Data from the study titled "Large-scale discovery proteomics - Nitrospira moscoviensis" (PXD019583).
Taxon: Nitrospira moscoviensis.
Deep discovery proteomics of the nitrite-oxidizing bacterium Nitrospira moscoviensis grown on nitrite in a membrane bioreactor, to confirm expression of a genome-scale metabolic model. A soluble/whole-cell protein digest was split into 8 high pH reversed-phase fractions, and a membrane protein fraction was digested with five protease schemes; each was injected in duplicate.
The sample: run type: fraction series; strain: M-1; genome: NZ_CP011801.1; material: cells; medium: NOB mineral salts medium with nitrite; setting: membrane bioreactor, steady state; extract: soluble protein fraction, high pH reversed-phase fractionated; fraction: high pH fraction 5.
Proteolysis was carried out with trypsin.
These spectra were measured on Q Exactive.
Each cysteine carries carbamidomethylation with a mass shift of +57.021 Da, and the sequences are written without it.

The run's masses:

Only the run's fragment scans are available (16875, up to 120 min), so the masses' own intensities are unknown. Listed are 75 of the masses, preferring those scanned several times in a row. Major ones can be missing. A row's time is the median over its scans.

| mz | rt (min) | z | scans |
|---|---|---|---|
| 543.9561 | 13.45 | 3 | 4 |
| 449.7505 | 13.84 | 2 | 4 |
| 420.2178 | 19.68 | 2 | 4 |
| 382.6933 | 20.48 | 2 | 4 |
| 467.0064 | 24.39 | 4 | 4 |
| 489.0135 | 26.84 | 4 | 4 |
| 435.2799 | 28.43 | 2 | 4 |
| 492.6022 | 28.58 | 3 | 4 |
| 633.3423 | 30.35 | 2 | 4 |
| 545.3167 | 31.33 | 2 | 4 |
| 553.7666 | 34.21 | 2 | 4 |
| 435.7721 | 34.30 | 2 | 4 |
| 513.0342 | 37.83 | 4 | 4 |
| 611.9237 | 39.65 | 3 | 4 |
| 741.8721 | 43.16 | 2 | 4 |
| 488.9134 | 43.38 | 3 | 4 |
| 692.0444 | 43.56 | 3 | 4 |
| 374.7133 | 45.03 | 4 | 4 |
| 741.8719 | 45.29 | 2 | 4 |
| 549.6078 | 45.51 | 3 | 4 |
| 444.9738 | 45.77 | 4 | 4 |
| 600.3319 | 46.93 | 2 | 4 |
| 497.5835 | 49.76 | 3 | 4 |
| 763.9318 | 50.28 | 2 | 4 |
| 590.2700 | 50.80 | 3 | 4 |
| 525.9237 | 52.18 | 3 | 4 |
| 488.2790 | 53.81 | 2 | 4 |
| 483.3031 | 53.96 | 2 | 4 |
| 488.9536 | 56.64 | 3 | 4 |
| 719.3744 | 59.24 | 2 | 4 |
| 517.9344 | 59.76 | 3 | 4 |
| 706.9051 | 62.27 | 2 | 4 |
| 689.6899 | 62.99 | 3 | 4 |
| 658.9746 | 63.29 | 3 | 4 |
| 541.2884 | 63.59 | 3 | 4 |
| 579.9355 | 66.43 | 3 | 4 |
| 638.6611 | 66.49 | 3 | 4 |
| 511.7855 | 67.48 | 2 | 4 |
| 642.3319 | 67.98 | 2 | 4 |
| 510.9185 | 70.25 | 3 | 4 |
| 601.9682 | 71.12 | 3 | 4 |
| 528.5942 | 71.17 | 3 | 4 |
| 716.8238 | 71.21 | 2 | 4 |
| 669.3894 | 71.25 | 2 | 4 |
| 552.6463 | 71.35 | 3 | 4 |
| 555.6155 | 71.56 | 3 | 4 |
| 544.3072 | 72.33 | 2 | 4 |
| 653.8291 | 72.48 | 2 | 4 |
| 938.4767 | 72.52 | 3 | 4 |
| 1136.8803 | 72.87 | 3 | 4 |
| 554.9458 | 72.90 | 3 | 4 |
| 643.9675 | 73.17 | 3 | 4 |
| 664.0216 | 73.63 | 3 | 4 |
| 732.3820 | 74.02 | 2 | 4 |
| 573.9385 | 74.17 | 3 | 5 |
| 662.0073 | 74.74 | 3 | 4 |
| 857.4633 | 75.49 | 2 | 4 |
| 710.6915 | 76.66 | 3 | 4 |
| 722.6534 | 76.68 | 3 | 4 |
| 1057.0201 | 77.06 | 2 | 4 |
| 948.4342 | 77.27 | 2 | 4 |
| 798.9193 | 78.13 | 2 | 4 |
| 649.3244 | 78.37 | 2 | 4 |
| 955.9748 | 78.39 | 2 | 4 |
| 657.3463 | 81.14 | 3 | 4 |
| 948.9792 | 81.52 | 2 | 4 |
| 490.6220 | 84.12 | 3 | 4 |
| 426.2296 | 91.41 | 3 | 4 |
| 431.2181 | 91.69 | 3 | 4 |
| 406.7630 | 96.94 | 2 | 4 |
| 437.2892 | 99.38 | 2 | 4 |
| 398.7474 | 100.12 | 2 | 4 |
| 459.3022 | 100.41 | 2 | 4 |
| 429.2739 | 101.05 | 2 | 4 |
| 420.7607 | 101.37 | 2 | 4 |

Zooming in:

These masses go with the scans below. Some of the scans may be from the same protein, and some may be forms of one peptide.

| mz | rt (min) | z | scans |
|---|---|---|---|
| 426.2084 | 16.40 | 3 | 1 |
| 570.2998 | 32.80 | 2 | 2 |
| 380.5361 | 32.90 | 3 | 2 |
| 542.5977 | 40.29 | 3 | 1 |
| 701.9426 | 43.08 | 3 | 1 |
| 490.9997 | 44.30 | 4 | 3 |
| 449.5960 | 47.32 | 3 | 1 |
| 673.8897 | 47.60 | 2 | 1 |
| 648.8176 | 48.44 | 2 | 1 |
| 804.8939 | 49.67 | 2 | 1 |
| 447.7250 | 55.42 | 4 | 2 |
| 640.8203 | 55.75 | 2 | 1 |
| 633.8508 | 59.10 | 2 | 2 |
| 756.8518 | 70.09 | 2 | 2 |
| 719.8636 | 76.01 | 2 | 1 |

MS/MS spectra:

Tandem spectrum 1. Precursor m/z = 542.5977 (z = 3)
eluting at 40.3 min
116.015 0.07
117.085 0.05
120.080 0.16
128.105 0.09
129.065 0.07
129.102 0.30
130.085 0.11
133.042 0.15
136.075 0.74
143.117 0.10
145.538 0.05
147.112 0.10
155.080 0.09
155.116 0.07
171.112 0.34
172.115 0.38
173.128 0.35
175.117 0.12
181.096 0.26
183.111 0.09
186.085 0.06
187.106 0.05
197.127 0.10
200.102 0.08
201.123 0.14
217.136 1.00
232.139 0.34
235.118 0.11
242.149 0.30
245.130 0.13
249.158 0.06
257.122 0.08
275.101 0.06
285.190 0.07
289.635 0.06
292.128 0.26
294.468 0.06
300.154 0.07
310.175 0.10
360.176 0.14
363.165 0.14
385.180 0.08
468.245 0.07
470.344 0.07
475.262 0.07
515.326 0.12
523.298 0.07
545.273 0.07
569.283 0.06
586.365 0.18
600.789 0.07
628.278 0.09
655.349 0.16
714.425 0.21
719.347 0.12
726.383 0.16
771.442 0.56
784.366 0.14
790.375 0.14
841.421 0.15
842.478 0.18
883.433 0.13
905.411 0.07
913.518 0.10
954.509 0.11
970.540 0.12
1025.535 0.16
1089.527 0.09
Fragment ions: 175.117 [y1 +R] | 232.139 [y2 +G] | 475.262 [y4 +KD] | 719.347 [y6 +PM[Oxidation]] | 360.176 [y6++] | 790.375 [y7 +A] | 905.411 [y8 +D] | 1089.527 [y10 +AL] | 545.273 [y10++] | 245.130 [b2 +MI] | 655.349 [y6-CH4SO] | 726.383 [y7-CH4SO] | 1025.535 [y10-CH4SO] | 600.789 [y11-NH3++] | 217.136 [a2] | 300.154 [int ALD] | 363.165 [int YQA] | 136.075 [Y immonium]
Sequence: MIYQALDAPM[Oxidation]KDGR selected as M+1, probability 99%

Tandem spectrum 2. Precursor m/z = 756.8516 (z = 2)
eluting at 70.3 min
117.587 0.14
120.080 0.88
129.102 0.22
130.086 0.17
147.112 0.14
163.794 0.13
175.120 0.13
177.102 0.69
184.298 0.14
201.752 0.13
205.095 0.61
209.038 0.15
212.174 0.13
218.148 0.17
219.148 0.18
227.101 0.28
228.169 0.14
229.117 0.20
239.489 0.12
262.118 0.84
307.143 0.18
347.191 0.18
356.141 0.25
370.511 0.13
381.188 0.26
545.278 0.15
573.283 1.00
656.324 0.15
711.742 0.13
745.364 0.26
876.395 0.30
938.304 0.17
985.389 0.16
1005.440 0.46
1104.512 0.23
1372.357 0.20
Fragment ions: 147.112 [y1 +K] | 218.148 [y2 +A] | 347.191 [y3 +E] | 573.283 [y5 +PE] | 745.364 [y7 +AT] | 876.395 [y8 +M] | 1005.440 [y9 +E] | 1104.512 [y10 +V] | 205.095 [b2 +GF] | 262.118 [b3 +G] | 129.102 [y1-H2O] | 130.086 [y1-NH3] | 656.324 [y6-H2O] | 177.102 [a2] | 227.101 [int PE] | 229.117 [int VE] | 356.141 [int PEE] | 120.080 [F immonium]
Sequence: GFGFVEMATPEEAK, probability 99%

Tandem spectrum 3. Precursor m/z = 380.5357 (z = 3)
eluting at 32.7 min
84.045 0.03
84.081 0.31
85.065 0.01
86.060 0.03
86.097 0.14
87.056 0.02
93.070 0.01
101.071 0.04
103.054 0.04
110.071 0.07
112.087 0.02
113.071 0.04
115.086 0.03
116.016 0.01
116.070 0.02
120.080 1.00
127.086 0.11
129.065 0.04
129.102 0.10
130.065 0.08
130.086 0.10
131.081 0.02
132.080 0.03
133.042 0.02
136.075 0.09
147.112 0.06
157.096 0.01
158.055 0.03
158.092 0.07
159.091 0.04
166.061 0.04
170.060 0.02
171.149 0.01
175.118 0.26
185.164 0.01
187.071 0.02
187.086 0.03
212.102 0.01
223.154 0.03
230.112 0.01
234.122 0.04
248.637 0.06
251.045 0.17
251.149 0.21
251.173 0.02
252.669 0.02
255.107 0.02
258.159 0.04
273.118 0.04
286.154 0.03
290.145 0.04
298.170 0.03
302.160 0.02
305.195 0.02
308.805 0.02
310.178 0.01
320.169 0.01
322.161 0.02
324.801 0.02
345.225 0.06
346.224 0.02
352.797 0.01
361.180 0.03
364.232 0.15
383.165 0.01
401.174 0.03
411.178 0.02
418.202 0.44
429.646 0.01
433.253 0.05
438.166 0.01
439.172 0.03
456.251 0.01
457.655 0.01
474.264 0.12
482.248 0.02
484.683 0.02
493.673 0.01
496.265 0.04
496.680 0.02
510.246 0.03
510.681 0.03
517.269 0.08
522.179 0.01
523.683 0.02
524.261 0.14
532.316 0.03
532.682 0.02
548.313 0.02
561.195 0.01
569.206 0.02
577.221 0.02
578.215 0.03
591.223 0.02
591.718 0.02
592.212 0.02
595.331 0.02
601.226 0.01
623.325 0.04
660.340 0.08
Fragment ions: 175.118 [y1 +R] | 290.145 [y2 +D] | 361.180 [y3 +A] | 418.202 [y4 +G] | 517.269 [y5 +V] | 251.149 [b2 +IH] | 364.232 [b3 +L] | 524.261 [b4 +C] | 623.325 [b5 +V] | 158.092 [y1-NH3] | 273.118 [y2-NH3] | 401.174 [y4-NH3] | 346.224 [b3-H2O] | 223.154 [a2] | 496.265 [a4] | 595.331 [a5] | 411.178 [int HLC] | 510.246 [int HLCV] | 86.097 [L/I immonium] | 110.071 [H immonium] | 112.087 [R-NH3 immonium] | 133.042 [C(cam) immonium]
Sequence: IHLCVVGADR, probability 99%

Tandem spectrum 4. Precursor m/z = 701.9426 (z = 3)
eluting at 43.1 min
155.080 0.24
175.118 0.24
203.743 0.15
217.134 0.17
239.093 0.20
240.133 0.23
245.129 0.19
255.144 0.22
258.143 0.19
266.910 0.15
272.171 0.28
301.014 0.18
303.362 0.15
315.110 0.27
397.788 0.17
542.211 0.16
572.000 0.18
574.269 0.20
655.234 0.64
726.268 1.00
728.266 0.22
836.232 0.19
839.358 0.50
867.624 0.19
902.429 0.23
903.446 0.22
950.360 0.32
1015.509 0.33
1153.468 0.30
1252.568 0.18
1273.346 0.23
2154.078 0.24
Fragment ions: no assignments
Sequence: unidentified

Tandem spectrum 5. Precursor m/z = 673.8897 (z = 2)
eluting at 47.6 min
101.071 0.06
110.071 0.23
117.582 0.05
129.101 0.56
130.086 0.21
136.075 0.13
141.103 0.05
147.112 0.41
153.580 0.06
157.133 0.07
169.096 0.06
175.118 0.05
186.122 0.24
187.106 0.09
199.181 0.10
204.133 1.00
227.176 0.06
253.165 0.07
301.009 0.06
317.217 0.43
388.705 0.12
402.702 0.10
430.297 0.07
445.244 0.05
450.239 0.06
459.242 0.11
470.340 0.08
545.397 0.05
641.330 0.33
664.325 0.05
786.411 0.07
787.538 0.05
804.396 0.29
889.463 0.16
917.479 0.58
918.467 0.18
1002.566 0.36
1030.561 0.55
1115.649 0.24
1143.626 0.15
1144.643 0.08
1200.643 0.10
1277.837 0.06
Fragment ions: 147.112 [y1 +K] | 204.133 [y2 +G] | 317.217 [y3 +L] | 430.297 [y4 +L] | 641.330 [b5] | 804.396 [b6 +Y] | 402.702 [b6++] | 917.479 [b7 +L] | 459.242 [b7++] | 1030.561 [b8 +L] | 129.101 [y1-H2O] | 130.086 [y1-NH3] | 186.122 [y2-H2O] | 187.106 [y2-NH3] | 253.165 [b2-NH3] | 450.239 [b7-H2O++] | 1002.566 [a8] | 199.181 [int LL-CO] | 227.176 [int LL] | 101.071 [Q immonium] | 136.075 [Y immonium]
Sequence: LRQQDYLLLGK, probability 99%

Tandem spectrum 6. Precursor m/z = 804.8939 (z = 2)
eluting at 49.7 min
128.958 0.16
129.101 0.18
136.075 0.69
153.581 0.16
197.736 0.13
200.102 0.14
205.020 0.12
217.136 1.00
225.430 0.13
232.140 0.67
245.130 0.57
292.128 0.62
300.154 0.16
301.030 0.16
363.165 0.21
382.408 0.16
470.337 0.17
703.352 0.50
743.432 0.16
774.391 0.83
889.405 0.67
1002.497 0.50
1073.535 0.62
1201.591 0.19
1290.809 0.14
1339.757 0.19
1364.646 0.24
Fragment ions: 232.140 [y2 +GR] | 703.352 [y6] | 774.391 [y7 +A] | 889.405 [y8 +D] | 1002.497 [y9 +L] | 1073.535 [y10 +A] | 1201.591 [y11 +Q] | 1364.646 [y12 +Y] | 245.130 [b2 +MI] | 217.136 [a2] | 200.102 [int QA] | 292.128 [int YQ] | 300.154 [int ALD] | 363.165 [int YQA] | 136.075 [Y immonium]
Sequence: MIYQALDAPMKDGR, probability 99%

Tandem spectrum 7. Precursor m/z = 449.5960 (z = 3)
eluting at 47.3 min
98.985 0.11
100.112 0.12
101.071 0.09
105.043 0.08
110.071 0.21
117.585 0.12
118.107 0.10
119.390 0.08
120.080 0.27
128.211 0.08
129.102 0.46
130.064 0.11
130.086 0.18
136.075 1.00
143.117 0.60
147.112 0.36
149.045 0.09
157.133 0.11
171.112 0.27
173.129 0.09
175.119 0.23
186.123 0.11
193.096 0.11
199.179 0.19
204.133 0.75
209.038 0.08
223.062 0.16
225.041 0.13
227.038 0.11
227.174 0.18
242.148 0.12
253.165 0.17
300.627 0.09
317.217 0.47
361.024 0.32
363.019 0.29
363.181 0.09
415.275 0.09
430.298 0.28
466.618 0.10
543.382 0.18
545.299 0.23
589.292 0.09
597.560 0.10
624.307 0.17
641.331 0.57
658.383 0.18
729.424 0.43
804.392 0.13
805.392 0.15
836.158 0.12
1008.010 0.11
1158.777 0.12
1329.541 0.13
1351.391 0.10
Same neutral mass as scan 5, at another charge and at about the same time. Shared peaks include scan 5's b5, b6, y1, y2, y3 and y4.
Fragment ions: 147.112 [y1 +K] | 204.133 [y2 +G] | 317.217 [y3 +L] | 430.298 [y4 +L] | 543.382 [y5 +L] | 641.331 [b5] | 804.392 [b6 +Y] | 129.102 [y1-H2O] | 130.086 [y1-NH3] | 186.123 [y2-H2O] | 253.165 [b2-NH3] | 624.307 [b5-NH3] | 101.071 [Q immonium] | 136.075 [Y immonium]
Sequence: LRQQDYLLLGK, probability 99%

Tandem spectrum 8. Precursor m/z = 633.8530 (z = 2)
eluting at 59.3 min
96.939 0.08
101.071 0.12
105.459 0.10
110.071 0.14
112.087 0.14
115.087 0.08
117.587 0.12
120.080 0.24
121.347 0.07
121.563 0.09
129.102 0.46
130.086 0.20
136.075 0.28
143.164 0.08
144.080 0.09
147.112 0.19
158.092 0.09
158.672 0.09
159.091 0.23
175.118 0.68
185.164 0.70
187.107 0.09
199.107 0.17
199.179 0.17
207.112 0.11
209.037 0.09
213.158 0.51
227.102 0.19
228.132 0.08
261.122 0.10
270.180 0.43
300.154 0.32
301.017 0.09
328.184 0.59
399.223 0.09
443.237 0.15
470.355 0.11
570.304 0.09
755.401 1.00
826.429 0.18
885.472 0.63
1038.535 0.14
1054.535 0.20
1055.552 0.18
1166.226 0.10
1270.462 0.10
Fragment ions: 175.118 [y1 +R] | 755.401 [y7] | 826.429 [y8 +A] | 1054.535 [y10 +DL] | 213.158 [b2 +LV] | 328.184 [b3 +D] | 158.092 [y1-NH3] | 185.164 [a2] | 300.154 [int DLA] | 399.223 [int VDLA] | 112.087 [R-NH3 immonium]
Sequence: LVDLAPSLPADR, probability 90%

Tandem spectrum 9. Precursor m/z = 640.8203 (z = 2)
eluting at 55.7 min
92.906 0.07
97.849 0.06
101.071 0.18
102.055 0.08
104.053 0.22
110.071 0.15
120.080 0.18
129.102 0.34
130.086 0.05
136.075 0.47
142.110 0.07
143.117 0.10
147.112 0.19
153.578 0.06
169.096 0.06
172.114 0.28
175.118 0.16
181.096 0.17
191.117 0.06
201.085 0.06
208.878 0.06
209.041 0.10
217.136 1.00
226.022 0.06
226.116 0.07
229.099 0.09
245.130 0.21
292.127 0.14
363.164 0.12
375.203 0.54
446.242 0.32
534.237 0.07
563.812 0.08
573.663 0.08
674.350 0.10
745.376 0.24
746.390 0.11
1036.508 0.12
Relative to scan 6, this peptide measures about 328.15 Da lighter. The peaks in common include scan 6's b2. Moved by the same mass: that scan's y6 to 375.203 (y3 here), y7 to 446.242 (y4 here), y9 to 674.350 (y6 here), y12 to 1036.508 (y9 here).
Fragment ions: 147.112 [y1 +K] | 375.203 [y3 +PM] | 446.242 [y4 +A] | 674.350 [y6 +LD] | 1036.508 [y9 +YQA] | 245.130 [b2 +MI] | 129.102 [y1-H2O] | 130.086 [y1-NH3] | 217.136 [a2] | 169.096 [int AP] | 229.099 [int PM] | 292.127 [int YQ] | 363.164 [int YQA] | 101.071 [Q immonium] | 104.053 [M immonium] | 136.075 [Y immonium]
Sequence: MIYQALDAPMK, probability 99%

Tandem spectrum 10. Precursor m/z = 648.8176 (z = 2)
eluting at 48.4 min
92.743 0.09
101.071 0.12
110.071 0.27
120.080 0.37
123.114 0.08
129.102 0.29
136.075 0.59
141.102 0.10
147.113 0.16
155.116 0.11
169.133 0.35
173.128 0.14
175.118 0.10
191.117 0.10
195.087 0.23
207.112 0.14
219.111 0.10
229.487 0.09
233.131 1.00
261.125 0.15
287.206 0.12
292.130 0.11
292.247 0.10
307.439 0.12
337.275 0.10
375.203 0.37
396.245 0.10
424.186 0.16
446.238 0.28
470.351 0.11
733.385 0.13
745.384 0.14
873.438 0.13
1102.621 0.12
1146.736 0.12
Compared with scan 9, the neutral mass is about 15.99 Da heavier. Shared peaks include that scan's y1, y3 and y4. Moved by the same mass: that scan's b2 to 261.125.
Fragment ions: 147.113 [y1 +K] | 375.203 [y3 +PM] | 446.238 [y4 +A] | 745.384 [y7 +ALD] | 873.438 [y8 +Q] | 261.125 [b2 +M[Oxidation]I] | 424.186 [b3 +Y] | 129.102 [y1-H2O] | 233.131 [a2] | 101.071 [Q immonium] | 136.075 [Y immonium]
Sequence: M[Oxidation]IYQALDAPMK, probability 99%

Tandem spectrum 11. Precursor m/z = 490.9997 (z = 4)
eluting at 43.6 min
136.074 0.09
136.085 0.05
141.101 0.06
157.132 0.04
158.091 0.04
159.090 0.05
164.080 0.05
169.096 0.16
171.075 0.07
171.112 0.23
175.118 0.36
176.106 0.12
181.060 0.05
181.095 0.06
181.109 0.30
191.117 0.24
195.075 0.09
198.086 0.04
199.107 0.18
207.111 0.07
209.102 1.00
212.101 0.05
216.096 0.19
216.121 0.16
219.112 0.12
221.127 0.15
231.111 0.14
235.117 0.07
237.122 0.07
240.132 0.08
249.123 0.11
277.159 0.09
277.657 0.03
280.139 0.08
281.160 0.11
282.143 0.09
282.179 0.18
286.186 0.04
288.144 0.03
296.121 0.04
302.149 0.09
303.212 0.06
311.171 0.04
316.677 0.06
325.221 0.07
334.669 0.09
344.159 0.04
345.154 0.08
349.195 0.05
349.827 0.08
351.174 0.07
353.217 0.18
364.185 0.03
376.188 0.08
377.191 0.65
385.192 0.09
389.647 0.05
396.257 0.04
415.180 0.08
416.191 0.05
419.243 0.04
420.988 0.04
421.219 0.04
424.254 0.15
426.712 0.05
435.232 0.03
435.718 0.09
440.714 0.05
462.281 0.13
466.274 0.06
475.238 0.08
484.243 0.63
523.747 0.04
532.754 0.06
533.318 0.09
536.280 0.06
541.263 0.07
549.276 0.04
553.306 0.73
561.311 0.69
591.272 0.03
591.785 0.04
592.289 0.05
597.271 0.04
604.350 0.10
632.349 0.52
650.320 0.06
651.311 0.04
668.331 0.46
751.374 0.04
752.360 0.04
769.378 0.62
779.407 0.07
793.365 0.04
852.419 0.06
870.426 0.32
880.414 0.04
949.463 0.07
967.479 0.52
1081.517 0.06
Fragment ions: no assignments
Sequence: no reliable match

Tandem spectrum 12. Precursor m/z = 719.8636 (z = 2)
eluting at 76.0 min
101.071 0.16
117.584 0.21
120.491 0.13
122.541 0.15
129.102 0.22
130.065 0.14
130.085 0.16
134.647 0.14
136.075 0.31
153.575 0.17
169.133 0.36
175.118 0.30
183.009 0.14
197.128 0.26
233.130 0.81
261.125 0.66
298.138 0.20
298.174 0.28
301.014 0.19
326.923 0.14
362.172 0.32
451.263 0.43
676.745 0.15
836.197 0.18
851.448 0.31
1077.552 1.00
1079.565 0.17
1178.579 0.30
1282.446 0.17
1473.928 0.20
Fragment ions: 175.118 [y1 +R] | 451.263 [y3 +YI] | 851.448 [y7] | 1077.552 [y9 +PE] | 261.125 [b2 +M[Oxidation]I] | 362.172 [b3 +T] | 197.128 [b2-CH4SO] | 298.174 [b3-CH4SO] | 233.130 [a2] | 298.138 [int PEA] | 136.075 [Y immonium]
Sequence: M[Oxidation]ITPEALTDYIR, probability 90%

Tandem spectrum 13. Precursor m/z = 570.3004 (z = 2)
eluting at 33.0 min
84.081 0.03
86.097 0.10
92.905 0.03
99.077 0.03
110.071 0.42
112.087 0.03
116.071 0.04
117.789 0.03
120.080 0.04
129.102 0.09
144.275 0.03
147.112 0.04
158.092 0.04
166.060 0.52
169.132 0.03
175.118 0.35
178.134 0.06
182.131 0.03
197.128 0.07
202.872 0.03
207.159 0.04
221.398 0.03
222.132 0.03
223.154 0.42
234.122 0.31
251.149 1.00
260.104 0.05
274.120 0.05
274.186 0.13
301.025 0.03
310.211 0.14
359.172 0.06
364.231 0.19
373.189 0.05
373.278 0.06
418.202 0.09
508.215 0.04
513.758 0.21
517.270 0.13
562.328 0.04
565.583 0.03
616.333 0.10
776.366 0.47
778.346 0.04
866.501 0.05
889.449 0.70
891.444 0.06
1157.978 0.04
Same neutral mass as scan 3, at another charge and at about the same time. Recurring here: that scan's b2, b3, y1, y4 and y5.
Fragment ions: 175.118 [y1 +R] | 418.202 [y4 +GAD] | 517.270 [y5 +V] | 616.333 [y6 +V] | 776.366 [y7 +C] | 889.449 [y8 +L] | 513.758 [y9++ +H] | 251.149 [b2 +IH] | 364.231 [b3 +L] | 158.092 [y1-NH3] | 223.154 [a2] | 260.104 [int CV] | 274.120 [int LC] | 359.172 [int CVV] | 373.189 [int LCV] | 86.097 [L/I immonium] | 110.071 [H immonium] | 112.087 [R-NH3 immonium]
Sequence: IHLCVVGADR, probability 99%

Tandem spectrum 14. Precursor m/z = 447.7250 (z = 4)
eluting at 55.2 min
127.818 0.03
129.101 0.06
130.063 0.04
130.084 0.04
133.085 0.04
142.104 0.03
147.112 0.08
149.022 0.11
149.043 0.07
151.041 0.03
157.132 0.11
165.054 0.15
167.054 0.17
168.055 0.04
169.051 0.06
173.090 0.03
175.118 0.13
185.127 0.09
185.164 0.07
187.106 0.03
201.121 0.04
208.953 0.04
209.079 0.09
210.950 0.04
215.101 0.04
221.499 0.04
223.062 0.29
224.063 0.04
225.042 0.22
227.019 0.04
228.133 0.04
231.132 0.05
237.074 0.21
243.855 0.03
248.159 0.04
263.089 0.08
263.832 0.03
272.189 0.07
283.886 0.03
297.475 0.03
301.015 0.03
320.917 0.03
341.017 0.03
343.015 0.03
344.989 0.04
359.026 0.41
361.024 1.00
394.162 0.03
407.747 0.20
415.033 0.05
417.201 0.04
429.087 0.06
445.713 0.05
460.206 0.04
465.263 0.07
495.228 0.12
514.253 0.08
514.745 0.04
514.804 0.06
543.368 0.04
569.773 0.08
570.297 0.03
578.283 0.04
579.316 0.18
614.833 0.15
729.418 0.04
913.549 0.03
Fragment ions: no assignments
Sequence: unidentified

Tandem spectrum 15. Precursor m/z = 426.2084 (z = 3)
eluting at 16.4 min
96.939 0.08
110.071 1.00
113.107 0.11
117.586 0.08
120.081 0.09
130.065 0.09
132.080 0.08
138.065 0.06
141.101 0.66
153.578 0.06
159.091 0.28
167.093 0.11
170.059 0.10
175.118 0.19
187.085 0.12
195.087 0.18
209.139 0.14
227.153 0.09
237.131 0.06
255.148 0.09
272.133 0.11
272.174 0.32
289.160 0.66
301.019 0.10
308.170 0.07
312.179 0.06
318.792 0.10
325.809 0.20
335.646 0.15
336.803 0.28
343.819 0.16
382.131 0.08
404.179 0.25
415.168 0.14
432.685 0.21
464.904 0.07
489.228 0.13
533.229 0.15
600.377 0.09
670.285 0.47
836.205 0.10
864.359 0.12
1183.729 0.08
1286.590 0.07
Fragment ions: 175.118 [y1 +R] | 289.160 [y2 +N] | 533.229 [y4 +ED] | 670.285 [y5 +H] | 335.646 [y5++] | 404.179 [y6++ +H] | 864.359 [y7 +G] | 432.685 [y7++] | 489.228 [y8++ +I] | 272.133 [y2-NH3] | 272.174 [a2] | 167.093 [int GH-CO] | 195.087 [int GH] | 308.170 [int IGH] | 382.131 [int HED] | 110.071 [H immonium] | 159.091 [W immonium]
Sequence: IWIGHHEDNR, probability 98%

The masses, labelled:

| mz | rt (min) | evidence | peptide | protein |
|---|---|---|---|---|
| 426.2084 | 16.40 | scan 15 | IWIGHHEDNR | Glycoside hydrolase, family 57 (A0A0K2GH10) |
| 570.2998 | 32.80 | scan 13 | IHLCVVGADR | mtnA |
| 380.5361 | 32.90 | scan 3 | IHLCVVGADR | mtnA |
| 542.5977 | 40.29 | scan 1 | MIYQALDAPM[Oxidation]KDGR selected as M+1 | BolA-like protein (A0A0K2GHR8) |
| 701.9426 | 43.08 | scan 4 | not assigned | - |
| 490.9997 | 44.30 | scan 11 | not assigned | - |
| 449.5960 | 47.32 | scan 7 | LRQQDYLLLGK | gatA |
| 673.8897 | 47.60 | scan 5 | LRQQDYLLLGK | gatA |
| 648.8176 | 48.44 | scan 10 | M[Oxidation]IYQALDAPMK | BolA-like protein (A0A0K2GHR8) |
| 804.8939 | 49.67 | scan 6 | MIYQALDAPMKDGR | BolA-like protein (A0A0K2GHR8) |
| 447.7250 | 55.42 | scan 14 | not assigned | - |
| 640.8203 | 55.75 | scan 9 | MIYQALDAPMK | BolA-like protein (A0A0K2GHR8) |
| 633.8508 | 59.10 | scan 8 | LVDLAPSLPADR | Glycoside hydrolase, family 57 (A0A0K2GH10) |
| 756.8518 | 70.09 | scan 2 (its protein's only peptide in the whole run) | GFGFVEMATPEEAK | rbpA (rests on one peptide) |
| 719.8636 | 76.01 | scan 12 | M[Oxidation]ITPEALTDYIR | BolA-like protein (A0A0K2GHR8) |

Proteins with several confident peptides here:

- Scans 1, 6, 9, 10 and 12: 3 peptides of BolA-like protein (NITMOv2_4089, A0A0K2GHR8). These scans cover residues 1-12 and 52-65 of its 79 residues.
- Scans 8 and 15: 2 peptides of Glycoside hydrolase, family 57 (NITMOv2_3743, A0A0K2GH10). These scans cover residues 451-460 and 472-483 of its 733 residues.